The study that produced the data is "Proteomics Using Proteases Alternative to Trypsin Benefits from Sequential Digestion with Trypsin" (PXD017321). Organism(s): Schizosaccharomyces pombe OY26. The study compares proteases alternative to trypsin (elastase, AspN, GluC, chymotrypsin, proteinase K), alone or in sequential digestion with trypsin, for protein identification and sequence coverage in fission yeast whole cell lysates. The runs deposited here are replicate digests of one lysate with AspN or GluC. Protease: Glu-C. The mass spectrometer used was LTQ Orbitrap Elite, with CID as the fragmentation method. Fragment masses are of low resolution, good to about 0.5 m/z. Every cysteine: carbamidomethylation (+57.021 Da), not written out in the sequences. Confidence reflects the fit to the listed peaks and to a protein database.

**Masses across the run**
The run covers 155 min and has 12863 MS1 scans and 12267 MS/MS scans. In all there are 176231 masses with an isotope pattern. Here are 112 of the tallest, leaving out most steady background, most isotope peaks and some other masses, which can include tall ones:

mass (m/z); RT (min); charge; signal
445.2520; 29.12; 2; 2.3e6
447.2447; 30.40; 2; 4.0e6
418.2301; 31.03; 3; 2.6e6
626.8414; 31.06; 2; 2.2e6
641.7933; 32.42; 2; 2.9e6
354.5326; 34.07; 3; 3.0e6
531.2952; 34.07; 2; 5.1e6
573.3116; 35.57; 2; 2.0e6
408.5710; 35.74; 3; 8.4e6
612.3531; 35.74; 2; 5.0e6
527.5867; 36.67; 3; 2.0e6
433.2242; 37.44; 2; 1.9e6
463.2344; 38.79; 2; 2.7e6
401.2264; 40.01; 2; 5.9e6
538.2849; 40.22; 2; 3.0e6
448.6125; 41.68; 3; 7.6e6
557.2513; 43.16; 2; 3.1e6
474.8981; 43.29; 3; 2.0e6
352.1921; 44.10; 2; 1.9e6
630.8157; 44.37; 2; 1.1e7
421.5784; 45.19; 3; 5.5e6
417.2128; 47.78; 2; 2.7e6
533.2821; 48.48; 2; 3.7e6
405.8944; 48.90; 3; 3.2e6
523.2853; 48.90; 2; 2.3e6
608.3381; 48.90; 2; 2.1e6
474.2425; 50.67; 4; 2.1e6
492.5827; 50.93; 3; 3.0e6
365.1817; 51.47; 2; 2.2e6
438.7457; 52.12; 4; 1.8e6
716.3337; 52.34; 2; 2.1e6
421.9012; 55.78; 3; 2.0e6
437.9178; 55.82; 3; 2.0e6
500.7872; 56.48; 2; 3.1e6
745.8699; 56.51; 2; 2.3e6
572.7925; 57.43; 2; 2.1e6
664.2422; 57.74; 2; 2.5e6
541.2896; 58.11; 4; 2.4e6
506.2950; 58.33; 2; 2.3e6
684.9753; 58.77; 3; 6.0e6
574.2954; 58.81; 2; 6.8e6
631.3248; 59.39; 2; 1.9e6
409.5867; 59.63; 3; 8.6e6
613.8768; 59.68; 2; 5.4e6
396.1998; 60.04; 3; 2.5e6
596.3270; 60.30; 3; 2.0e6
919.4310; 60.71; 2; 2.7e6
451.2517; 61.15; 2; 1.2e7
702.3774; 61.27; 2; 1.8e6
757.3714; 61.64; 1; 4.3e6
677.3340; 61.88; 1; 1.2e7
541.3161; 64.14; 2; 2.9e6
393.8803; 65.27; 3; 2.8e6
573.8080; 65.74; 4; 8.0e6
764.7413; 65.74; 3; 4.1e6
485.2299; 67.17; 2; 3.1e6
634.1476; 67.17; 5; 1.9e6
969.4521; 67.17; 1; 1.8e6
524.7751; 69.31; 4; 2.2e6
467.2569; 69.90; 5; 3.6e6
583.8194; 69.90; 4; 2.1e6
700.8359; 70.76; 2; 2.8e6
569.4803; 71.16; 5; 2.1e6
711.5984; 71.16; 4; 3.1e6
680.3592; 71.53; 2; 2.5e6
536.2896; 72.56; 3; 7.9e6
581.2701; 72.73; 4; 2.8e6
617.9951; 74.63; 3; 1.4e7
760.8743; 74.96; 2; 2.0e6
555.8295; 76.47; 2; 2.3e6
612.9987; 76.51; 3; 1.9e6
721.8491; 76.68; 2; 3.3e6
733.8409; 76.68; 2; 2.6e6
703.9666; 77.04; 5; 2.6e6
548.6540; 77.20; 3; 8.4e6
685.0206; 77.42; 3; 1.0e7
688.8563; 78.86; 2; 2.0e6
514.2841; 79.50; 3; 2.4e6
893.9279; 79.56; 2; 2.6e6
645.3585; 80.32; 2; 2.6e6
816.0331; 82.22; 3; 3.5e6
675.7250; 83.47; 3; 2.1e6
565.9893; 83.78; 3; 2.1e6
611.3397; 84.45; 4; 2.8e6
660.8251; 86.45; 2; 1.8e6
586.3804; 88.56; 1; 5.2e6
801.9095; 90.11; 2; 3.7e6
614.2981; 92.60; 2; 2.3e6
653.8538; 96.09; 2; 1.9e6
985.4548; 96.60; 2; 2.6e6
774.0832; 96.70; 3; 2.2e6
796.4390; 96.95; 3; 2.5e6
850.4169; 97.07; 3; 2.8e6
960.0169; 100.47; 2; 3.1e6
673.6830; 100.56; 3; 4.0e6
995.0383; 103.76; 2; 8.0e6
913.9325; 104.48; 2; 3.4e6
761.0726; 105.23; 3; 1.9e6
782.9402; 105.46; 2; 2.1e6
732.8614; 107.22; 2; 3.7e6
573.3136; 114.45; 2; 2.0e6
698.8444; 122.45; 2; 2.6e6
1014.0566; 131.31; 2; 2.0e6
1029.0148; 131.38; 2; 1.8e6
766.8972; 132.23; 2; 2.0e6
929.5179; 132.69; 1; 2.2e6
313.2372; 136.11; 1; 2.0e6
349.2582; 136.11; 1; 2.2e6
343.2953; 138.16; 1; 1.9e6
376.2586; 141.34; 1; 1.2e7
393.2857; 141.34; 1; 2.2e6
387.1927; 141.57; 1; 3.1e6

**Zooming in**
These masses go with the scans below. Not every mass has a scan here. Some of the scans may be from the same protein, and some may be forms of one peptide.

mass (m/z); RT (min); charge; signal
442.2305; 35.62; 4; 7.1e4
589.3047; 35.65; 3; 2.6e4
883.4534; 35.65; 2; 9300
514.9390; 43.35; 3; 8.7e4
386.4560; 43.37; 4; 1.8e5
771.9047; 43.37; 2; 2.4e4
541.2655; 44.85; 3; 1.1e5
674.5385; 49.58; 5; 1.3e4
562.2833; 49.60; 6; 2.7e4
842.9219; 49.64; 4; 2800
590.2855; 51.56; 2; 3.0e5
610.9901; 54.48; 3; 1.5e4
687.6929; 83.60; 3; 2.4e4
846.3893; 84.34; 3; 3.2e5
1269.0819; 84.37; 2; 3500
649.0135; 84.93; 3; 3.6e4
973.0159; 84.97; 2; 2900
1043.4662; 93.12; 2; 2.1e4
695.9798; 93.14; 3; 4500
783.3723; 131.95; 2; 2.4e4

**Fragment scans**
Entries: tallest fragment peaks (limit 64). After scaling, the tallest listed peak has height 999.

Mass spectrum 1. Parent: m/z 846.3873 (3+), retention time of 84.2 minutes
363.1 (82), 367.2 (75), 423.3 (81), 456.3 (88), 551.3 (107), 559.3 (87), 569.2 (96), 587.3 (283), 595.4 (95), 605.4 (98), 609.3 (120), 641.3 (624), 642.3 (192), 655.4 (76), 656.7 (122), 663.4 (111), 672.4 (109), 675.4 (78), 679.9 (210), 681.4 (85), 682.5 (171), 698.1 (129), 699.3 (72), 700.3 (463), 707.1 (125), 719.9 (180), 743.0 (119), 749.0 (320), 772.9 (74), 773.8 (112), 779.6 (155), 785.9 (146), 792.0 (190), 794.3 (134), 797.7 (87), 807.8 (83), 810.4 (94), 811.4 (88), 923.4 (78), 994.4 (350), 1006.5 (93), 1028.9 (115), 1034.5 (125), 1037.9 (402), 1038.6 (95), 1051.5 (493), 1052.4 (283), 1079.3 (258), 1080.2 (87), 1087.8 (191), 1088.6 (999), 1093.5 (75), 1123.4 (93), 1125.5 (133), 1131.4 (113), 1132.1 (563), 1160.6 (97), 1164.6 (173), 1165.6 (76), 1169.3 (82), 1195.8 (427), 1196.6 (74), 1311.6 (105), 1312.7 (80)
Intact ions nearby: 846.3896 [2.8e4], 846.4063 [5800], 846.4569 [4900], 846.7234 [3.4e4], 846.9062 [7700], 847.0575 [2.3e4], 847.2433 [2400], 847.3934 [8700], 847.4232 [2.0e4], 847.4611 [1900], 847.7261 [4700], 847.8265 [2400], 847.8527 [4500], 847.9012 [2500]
Candidates:
* SITGAYDKVASAFTSDEDKSTSQE, firm
Fragment annotation:
- y3+, 363.1
- y5+, 551.3
- b13++, 656.7
- b14++, 707.1
- y7+, 794.3
- b23+++, 797.7
- b16++, 807.8
- y8+, 923.4
- b19++, 994.4
- b10+, 1006.5
- b20++, 1037.9
- y9+, 1038.6
- b11+, 1093.5
- y10+, 1125.5
- b22++, 1131.4
- b12+, 1164.6
- b12+ 13C, 1165.6
- y22++, 1169.3
- b23++, 1195.8
- b13+, 1311.6
- b13+ 13C, 1312.7

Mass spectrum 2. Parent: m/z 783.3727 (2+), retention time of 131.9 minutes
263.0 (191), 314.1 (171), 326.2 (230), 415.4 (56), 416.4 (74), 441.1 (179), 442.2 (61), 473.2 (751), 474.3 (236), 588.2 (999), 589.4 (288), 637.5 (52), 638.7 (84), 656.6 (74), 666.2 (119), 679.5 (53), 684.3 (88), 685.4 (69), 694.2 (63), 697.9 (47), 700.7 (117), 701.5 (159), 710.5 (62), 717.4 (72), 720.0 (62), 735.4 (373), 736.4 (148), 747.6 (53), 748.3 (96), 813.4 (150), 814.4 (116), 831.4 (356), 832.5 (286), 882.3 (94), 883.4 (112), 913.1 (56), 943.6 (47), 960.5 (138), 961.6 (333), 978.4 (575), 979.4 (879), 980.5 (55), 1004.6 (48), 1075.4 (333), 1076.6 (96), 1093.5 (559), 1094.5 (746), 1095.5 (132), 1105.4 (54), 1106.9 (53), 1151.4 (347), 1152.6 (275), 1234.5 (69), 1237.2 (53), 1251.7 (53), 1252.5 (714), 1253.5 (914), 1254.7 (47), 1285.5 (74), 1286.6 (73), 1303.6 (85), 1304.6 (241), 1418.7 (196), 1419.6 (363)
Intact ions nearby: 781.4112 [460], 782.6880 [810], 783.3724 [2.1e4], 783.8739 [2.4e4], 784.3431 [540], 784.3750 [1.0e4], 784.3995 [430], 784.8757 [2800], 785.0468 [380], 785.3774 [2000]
Candidates:
* TVLTGPDFFDPLDE, firm
Fragment annotation:
- y2+, 263.0
- b3+, 314.1
- b4+, 415.4
- y4+, 473.2
- y4+ 13C, 474.3
- y5+, 588.2
- y5+ 13C, 589.4
- b7+, 684.3
- y6+, 735.4
- y6+ 13C, 736.4
- b8-H2O+, 813.4
- b8+, 831.4
- y7+, 882.3
- b9-H2O+, 960.5
- b9+, 978.4
- b10-H2O+, 1075.4
- b10-H2O+ 13C, 1076.6
- b10+, 1093.5
- y9+, 1094.5
- y9+ 13C, 1095.5
- y10+, 1151.4
- y10+ 13C, 1152.6
- y11-H2O+, 1234.5
- y11+, 1252.5
- b12-H2O+, 1285.5
- b12-H2O+ 13C, 1286.6
- b12+, 1303.6
- b13+, 1418.7

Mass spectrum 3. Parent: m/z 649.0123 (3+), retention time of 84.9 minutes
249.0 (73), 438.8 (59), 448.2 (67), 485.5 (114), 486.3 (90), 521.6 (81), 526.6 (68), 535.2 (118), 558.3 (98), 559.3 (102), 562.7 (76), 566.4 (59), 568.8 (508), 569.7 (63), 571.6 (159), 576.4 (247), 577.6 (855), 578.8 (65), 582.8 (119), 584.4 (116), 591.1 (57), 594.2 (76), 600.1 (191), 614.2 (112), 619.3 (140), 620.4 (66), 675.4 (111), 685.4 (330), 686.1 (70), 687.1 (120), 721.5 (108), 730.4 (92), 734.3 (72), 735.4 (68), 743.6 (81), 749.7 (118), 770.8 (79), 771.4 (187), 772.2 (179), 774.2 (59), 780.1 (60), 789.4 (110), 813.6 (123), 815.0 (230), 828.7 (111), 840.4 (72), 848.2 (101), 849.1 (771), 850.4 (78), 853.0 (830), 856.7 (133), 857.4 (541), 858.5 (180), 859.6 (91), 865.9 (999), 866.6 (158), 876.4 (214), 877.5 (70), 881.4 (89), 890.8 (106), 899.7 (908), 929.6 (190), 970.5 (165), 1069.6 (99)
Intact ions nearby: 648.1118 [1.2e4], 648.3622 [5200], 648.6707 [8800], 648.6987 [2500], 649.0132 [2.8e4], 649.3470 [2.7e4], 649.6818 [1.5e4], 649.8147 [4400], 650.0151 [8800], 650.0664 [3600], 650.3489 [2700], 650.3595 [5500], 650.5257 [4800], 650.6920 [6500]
Candidates:
* TLGDVKDQLVSNVQKATE, firm
Fragment annotation:
- y2+, 249.0
- y8++, 438.8
- y4+, 448.2
- b10++, 535.2
- y5-H2O+, 558.3
- y5+, 576.4
- y16+++, 577.6
- b6+, 614.2
- y6+, 675.4
- b13++, 685.4
- y13-H2O++, 721.5
- y13++, 730.4
- b14++, 749.7
- y14++, 780.1
- y7+, 789.4
- b15++, 813.6
- b16++, 849.1
- b8+, 857.4
- b8+ 13C, 858.5
- y16++, 865.9
- y8+, 876.4
- y8+ 13C, 877.5
- b17++, 899.7
- b9+, 970.5
- b10+, 1069.6

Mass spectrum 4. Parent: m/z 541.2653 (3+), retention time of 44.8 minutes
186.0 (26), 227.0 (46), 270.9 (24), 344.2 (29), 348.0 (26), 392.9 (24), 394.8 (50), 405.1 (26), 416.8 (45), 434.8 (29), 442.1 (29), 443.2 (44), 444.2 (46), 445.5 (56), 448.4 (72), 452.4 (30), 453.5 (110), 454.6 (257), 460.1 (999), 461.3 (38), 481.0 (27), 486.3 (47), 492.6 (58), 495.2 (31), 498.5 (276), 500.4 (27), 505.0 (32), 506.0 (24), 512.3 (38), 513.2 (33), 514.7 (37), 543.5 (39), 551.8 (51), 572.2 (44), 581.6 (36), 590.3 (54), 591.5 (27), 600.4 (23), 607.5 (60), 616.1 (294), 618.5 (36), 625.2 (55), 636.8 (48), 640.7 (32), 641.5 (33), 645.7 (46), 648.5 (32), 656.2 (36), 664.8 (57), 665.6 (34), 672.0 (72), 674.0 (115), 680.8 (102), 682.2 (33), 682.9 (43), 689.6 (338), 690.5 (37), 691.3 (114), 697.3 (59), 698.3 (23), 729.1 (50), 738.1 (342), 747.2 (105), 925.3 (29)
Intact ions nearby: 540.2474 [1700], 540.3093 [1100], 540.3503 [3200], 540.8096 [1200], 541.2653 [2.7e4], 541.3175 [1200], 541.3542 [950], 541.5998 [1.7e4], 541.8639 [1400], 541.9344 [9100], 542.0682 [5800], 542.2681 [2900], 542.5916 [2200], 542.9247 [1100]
Candidates:
* [Acetyl]-SDPARKSFTEQGKE, firm
Fragment annotation:
- y12+++, 460.1
- y13+++, 498.5
- y5+, 590.3
- b12++, 674.0
- y12-NH3++ or y12-H2O++, 680.8
- y12++, 689.6
- y6+, 691.3
- b6+, 697.3
- b6+ 13C, 698.3
- b13++, 738.1
- y13++, 747.2
- y8+, 925.3

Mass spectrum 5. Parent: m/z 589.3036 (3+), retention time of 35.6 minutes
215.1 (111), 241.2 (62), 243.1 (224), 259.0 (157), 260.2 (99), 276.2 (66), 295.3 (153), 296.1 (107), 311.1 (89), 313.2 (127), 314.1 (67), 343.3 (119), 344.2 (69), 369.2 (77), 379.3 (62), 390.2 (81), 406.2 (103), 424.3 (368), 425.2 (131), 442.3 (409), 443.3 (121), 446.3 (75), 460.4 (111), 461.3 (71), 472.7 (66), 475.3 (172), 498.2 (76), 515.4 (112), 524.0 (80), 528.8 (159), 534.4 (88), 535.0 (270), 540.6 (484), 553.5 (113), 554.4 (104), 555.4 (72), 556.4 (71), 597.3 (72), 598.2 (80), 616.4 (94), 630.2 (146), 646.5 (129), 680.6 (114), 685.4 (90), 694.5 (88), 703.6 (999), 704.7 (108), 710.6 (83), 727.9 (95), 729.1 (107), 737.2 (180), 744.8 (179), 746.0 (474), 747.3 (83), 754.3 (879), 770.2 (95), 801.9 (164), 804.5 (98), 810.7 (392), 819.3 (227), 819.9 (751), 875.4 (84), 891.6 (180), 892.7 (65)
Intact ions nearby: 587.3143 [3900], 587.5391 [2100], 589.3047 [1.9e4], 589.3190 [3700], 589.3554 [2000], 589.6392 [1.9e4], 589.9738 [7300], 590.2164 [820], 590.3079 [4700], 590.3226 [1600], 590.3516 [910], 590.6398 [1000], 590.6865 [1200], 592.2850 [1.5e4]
Candidates:
* KMTPDSSKSTLDKAKE, firm
Fragment annotation:
- y2+, 276.2
- y8++, 446.3
- y4+, 475.3
- b15+++, 540.6
- y11++, 597.3
- y6+ or y13++, 703.6
- b13++, 710.6
- b14++, 746.0
- b7+, 747.3
- y14++, 754.3
- y7+, 804.5
- b8+, 875.4
- y8+, 891.6
- y8+ 13C, 892.7

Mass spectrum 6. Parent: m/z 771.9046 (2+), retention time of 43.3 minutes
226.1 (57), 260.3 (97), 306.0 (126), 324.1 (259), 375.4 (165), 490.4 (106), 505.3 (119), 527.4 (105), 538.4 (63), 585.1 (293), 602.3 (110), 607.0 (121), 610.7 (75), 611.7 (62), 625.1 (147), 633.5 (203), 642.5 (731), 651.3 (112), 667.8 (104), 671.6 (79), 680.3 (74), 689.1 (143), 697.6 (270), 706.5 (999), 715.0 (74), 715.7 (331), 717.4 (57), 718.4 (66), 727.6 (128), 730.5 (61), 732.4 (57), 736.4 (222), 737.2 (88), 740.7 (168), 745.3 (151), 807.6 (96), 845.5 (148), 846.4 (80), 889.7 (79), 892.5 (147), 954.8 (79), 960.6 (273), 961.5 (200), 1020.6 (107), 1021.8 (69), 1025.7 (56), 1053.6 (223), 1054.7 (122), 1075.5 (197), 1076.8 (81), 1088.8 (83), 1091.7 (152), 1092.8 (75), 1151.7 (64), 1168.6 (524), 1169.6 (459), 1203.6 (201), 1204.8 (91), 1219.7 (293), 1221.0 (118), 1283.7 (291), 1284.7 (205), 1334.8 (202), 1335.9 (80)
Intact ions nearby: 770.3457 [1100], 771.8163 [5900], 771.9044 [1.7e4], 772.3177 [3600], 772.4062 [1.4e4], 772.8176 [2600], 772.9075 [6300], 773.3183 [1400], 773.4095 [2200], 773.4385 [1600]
Candidates:
* AHDKAQRFVDDKL, firm
Fragment annotation:
- y2+, 260.3
- b3+, 324.1
- y3+, 375.4
- y4+, 490.4
- b5-H2O+, 505.3
- b9++, 527.4
- y10++, 610.7
- b11++, 642.5
- b6+, 651.3
- y11++, 667.8
- b12++, 706.5
- y6-H2O+, 718.4
- y12-H2O++, 727.6
- y6+, 736.4
- y6+ 13C, 737.2
- b7+, 807.6
- y7+, 892.5
- y8+, 1020.6
- y8+ 13C, 1021.8
- a9+, 1025.7
- b9+, 1053.6
- b9+ 13C, 1054.7
- y9+, 1091.7
- y9+ 13C, 1092.8
- b10-NH3+, 1151.7
- b10+, 1168.6
- b10+ 13C, 1169.6
- y10+, 1219.7
- b11+, 1283.7
- b11+ 13C, 1284.7
- y11+, 1334.8
- y11+ 13C, 1335.9

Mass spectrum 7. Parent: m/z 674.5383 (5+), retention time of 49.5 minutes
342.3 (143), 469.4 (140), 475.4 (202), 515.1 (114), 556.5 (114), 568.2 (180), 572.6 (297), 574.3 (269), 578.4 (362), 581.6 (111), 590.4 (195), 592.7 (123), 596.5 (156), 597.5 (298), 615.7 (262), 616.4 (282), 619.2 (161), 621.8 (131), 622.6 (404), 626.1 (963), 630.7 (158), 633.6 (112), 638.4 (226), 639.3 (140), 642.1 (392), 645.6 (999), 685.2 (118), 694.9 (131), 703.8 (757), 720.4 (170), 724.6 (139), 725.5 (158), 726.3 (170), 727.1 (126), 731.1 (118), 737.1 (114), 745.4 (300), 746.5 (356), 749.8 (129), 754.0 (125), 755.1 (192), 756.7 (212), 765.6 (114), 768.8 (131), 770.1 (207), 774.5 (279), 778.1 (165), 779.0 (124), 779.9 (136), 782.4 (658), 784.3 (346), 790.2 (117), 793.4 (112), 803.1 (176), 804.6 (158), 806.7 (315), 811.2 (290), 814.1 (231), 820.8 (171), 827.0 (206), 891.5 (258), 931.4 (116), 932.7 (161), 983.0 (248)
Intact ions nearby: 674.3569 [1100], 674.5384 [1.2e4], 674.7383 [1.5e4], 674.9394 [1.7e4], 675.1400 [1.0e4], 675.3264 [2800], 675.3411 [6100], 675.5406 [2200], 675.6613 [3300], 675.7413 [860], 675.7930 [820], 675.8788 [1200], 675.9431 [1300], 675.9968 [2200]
Against scan 5, the neutral mass is about 1602.77 Da heavier. The peaks in common include scan 5's y4+, y7+ and y8+.
Candidates:
* [Acetyl]-SDPARKSFTEQGKEKMTPDSSKSTLDKAKE, firm
Fragment annotation:
- y4+, 475.4
- b15+++, 578.4
- b10++, 581.6
- y5+, 590.4
- b11++, 645.6
- b7+ or b21+++, 784.3
- y7+, 804.6
- y8+, 891.5
- b8+, 931.4

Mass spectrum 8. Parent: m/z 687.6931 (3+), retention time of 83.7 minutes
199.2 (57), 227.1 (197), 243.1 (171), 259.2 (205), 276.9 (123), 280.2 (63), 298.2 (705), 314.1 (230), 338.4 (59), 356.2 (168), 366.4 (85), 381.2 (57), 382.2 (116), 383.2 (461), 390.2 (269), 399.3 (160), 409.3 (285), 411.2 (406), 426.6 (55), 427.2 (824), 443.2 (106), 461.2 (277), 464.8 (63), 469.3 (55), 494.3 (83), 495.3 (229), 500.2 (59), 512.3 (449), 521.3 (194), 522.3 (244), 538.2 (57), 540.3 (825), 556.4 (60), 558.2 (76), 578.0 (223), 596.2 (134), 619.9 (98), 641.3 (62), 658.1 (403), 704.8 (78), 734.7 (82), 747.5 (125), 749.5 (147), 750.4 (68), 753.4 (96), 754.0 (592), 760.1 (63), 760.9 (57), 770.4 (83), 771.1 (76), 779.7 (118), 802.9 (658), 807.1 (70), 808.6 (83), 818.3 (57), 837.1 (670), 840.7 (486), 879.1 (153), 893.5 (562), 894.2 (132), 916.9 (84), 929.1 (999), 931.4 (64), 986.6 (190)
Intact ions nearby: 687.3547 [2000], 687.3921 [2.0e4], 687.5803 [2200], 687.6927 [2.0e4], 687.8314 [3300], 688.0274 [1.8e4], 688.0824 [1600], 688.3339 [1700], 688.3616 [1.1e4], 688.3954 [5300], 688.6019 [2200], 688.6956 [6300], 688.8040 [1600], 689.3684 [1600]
Candidates:
* SRATTGKLLLLCNEDLADA, firm
Fragment annotation:
- b2-NH3+, 227.1
- b5++, 259.2
- b3-NH3+, 298.2
- b9++, 464.8
- b5-NH3+, 500.2
- b10-H2O++, 512.3
- b10++, 521.3
- b6-H2O+, 556.4
- b11++, 578.0
- b16+++, 596.2
- b17+++, 619.9
- b12++, 658.1
- y7+, 747.5
- b14++, 779.7
- b15++, 837.1
- b16++, 893.5
- b17++, 929.1
- b18++, 986.6

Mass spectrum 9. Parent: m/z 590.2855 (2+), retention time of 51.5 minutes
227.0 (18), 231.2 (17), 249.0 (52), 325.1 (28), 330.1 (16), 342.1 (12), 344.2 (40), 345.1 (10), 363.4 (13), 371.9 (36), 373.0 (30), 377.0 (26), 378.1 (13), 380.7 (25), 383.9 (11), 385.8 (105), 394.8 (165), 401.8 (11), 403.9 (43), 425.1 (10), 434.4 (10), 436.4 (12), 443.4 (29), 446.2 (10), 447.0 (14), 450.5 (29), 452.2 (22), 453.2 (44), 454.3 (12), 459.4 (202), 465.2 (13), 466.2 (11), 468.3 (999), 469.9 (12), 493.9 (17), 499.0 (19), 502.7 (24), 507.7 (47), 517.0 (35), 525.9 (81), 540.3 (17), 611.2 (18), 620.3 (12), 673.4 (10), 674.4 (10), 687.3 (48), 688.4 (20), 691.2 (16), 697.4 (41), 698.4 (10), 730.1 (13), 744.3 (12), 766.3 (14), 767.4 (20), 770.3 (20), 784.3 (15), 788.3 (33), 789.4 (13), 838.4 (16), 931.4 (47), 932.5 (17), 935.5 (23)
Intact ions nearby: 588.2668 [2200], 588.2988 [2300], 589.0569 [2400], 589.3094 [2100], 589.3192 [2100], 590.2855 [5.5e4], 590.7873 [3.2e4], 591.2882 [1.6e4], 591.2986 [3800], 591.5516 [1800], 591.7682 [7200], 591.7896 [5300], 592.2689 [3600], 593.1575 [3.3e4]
Against scan 4, this peptide measures about 442.22 Da lighter. The peaks in common include scan 4's b6+. Shifted by that mass, divided by the ion's charge: that scan's y6+ to 249.0 (y2+ here), y12++ to 468.3 (y8++ here), y13++ to 525.9 (y9++ here).
Candidates:
* [Acetyl]-SDPARKSFTE, firm
Fragment annotation:
- y2+, 249.0
- b4-H2O+, 394.8
- y8-H2O++, 459.4
- y8++, 468.3
- y9++, 525.9
- b6+, 697.4
- b6+ 13C, 698.4
- b8+, 931.4
- b8+ 13C, 932.5
- y8+, 935.5

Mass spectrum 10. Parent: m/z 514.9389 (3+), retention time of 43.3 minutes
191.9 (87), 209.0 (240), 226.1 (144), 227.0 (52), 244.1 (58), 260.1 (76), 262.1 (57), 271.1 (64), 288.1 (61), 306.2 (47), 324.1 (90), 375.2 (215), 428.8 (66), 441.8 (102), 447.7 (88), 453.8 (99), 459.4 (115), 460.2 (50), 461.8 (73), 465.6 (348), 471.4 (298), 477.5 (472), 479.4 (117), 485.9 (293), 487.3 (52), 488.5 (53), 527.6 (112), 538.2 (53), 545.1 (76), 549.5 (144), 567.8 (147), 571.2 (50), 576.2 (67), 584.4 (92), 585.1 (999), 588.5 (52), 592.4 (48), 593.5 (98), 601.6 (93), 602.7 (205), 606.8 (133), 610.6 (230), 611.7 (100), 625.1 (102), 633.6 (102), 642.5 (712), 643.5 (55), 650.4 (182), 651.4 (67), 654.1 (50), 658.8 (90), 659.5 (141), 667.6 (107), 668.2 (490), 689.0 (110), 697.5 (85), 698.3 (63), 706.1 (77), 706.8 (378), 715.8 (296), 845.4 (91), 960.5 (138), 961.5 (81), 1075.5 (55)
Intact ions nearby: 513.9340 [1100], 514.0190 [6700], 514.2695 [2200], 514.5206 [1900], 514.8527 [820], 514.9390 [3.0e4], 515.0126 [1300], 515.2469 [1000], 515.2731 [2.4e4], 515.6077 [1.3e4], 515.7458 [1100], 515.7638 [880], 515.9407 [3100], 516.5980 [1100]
Same neutral mass as scan 6, in a different charge state and at about the same time. Shared peaks include scan 6's b3+, b9++, b11++, b12++, y2+, y3+, y10++ and y11++.
Candidates:
* AHDKAQRFVDDKL, firm
Fragment annotation:
- b2+, 209.0
- y2+, 260.1
- b5++, 262.1
- b3-H2O+, 306.2
- b3+, 324.1
- y3+, 375.2
- b12+++, 471.4
- b8++, 477.5
- b9++, 527.6
- y5-H2O+, 571.2
- b10++, 585.1
- y10++, 610.6
- b11++, 642.5
- y11++, 668.2
- b12-H2O++, 697.5
- b12++, 706.8

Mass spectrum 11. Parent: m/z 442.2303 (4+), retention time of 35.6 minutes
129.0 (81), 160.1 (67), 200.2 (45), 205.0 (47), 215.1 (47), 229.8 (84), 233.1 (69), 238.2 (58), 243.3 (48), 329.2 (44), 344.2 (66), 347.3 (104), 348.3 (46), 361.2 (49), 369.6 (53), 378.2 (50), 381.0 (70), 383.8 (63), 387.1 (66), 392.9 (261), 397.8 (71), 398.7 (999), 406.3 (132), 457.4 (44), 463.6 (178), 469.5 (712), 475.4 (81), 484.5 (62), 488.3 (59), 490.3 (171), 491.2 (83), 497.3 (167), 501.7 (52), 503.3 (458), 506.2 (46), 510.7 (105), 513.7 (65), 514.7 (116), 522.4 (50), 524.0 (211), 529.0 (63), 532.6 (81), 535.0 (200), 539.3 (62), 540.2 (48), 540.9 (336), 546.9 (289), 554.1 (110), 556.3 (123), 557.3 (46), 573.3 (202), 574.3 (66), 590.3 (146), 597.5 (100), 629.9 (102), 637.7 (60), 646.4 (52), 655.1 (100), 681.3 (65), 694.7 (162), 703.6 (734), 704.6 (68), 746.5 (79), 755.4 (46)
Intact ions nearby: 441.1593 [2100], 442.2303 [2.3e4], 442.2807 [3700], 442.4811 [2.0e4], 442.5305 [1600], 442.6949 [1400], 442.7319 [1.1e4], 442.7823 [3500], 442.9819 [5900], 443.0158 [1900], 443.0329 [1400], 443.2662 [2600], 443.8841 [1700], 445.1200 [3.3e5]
Candidates:
* KMTPDSSKSTLDKAKE, firm
Fragment annotation:
- b4++, 229.8
- y3-H2O+, 329.2
- b3-NH3+, 344.2
- y3+, 347.3
- b3+, 361.2
- y11+++, 398.7
- y13+++, 469.5
- y4+, 475.4
- y14+++, 503.3
- y9++, 510.7
- b10++, 532.6
- y15+++, 546.9
- y10++, 554.1
- b5-NH3+, 556.3
- b5-NH3+ 13C, 557.3
- b5+, 573.3
- b5+ 13C, 574.3
- y5+, 590.3
- y11++, 597.5
- y12++, 655.1
- y13++ or y6+, 703.6

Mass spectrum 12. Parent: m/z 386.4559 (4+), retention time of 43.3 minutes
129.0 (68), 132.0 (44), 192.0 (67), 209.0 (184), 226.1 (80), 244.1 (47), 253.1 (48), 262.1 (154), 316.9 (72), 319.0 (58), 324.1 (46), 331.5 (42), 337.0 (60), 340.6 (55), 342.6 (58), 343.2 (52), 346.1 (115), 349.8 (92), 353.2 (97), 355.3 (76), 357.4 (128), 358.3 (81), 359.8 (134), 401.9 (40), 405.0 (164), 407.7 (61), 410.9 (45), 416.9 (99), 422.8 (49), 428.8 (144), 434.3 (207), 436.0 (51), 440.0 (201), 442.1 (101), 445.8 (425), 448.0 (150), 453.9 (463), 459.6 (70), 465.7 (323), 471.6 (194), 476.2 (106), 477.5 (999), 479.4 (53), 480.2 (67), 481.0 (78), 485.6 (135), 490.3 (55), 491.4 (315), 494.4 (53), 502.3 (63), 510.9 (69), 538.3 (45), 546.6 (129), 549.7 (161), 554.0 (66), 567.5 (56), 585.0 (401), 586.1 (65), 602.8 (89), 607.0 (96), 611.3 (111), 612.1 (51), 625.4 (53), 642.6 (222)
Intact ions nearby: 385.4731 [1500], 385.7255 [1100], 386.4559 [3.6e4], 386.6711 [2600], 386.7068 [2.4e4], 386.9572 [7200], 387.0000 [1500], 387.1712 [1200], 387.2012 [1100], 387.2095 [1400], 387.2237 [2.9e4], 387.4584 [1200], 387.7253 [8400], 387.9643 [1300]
The same neutral mass as scan 6, at another charge and at about the same time. Recurring here: scan 6's b3+, b11++ and y4+.
Candidates:
* AHDKAQRFVDDKL, firm
Fragment annotation:
- y1+, 132.0
- b2+, 209.0
- b5++, 262.1
- b3+, 324.1
- b11+++, 428.8
- b4-H2O+, 434.3
- y11+++, 445.8
- b12+++, 471.6
- b8++, 477.5
- y4+, 490.3
- y12+++, 491.4
- y8++, 510.9
- y9++, 546.6
- b10++, 585.0
- b11++, 642.6

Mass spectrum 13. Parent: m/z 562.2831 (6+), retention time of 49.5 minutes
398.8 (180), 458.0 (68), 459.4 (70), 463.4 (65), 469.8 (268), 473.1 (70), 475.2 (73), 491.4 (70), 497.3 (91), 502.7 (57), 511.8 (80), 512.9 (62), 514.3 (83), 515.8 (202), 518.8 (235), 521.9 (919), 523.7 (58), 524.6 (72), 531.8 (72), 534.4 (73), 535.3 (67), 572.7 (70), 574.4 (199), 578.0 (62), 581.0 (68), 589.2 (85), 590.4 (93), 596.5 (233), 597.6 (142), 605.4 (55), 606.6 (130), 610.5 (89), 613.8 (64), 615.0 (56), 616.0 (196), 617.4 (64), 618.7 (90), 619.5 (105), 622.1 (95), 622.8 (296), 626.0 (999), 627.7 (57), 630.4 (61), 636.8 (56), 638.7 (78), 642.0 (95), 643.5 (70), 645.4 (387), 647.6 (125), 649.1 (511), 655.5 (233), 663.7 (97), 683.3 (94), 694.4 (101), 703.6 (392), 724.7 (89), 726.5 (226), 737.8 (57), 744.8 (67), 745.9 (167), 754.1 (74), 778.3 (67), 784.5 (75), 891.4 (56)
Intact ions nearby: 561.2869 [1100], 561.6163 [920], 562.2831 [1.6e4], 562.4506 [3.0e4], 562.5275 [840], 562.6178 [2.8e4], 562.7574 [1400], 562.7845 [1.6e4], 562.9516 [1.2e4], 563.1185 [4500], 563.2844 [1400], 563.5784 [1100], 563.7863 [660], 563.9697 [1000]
Same neutral mass as scan 7, at another charge and at about the same time. Recurring here: that scan's b11++, y4+, y5+ and y8+.
Candidates:
* [Acetyl]-SDPARKSFTEQGKEKMTPDSSKSTLDKAKE, good
Fragment annotation:
- y4+, 475.2
- y5+, 590.4
- b11++, 645.4
- y6+ or y13++, 703.6
- b7+, 784.5
- y8+, 891.4

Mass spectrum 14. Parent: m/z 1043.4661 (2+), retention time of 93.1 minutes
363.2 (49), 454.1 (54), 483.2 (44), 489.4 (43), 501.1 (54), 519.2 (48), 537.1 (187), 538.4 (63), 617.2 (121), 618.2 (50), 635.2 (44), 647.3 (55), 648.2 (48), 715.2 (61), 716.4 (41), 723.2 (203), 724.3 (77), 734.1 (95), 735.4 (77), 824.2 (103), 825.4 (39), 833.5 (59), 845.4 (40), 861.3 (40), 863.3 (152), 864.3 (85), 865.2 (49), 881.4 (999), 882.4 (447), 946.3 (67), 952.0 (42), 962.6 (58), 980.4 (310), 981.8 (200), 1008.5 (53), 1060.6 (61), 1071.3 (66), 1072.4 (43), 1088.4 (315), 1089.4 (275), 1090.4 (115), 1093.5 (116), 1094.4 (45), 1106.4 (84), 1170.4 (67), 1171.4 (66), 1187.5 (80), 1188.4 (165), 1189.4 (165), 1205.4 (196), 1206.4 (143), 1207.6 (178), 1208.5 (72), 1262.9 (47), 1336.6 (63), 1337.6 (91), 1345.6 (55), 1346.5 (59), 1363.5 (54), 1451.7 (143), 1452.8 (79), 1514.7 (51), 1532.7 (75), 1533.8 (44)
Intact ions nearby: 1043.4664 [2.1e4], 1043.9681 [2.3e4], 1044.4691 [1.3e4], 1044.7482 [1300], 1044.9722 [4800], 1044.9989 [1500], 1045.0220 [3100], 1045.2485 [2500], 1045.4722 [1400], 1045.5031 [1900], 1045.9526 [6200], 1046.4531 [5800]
Candidates:
* EIDNYDENLVGTWSSKSE, firm
Fragment annotation:
- y3+, 363.2
- b4-H2O+, 454.1
- y5-H2O+, 519.2
- y5+, 537.1
- b5-H2O+, 617.2
- b5+, 635.2
- y6+, 723.2
- y6+ 13C, 724.3
- y7+, 824.2
- y7+ 13C, 825.4
- b7-H2O+, 861.3
- y8-H2O+, 863.3
- y8+, 881.4
- y8+ 13C, 882.4
- y9+, 980.4
- b9-H2O+, 1088.4
- b9-H2O+ 13C, 1089.4
- y10+, 1093.5
- y10+ 13C, 1094.4
- b9+, 1106.4
- b10-H2O+, 1187.5
- b10-NH3+, 1188.4
- b10+, 1205.4
- b10+ 13C, 1206.4
- y11+, 1207.6
- y11+ 13C, 1208.5
- y12+, 1336.6
- b12-H2O+, 1345.6
- b12-NH3+, 1346.5
- b12+, 1363.5
- y13+, 1451.7
- y13+ 13C, 1452.8
- b13-NH3+, 1532.7
- b13-NH3+ 13C, 1533.8

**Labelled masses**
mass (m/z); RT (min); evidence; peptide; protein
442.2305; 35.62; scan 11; KMTPDSSKSTLDKAKE; hsp9
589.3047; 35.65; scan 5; KMTPDSSKSTLDKAKE; hsp9
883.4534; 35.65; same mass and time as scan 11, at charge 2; KMTPDSSKSTLDKAKE; hsp9
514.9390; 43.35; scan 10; AHDKAQRFVDDKL; hsp9
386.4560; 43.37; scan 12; AHDKAQRFVDDKL; hsp9
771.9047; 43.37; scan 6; AHDKAQRFVDDKL; hsp9
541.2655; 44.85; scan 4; [Acetyl]-SDPARKSFTEQGKE; hsp9
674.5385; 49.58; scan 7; [Acetyl]-SDPARKSFTEQGKEKMTPDSSKSTLDKAKE; hsp9
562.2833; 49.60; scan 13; [Acetyl]-SDPARKSFTEQGKEKMTPDSSKSTLDKAKE; hsp9
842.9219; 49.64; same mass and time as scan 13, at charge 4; [Acetyl]-SDPARKSFTEQGKEKMTPDSSKSTLDKAKE; hsp9
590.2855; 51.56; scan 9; [Acetyl]-SDPARKSFTE; hsp9
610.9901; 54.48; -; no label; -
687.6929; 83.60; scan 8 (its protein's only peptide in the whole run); SRATTGKLLLLCNEDLADA; zta1 (rests on one peptide)
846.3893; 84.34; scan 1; SITGAYDKVASAFTSDEDKSTSQE; hsp9
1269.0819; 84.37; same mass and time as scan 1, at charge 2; SITGAYDKVASAFTSDEDKSTSQE; hsp9
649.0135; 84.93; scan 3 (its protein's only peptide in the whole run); TLGDVKDQLVSNVQKATE; rpa49 (rests on one peptide)
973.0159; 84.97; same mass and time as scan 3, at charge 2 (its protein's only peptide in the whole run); TLGDVKDQLVSNVQKATE; rpa49 (rests on one peptide)
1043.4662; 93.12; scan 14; EIDNYDENLVGTWSSKSE; rot1
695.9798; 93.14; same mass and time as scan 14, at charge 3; EIDNYDENLVGTWSSKSE; rot1
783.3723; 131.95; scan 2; TVLTGPDFFDPLDE; rot1

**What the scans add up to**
- Scans 1, 4, 5, 6, 7, 9, 10, 11, 12 and 13: 6 peptides of Heat shock protein hsp9 (hsp9, P50519). These scans cover residues 2-68 of its 68 residues.
- Scans 2 and 14: 2 peptides of Protein rot1 (rot1, O14103). These scans cover residues 22-53 of its 232 residues.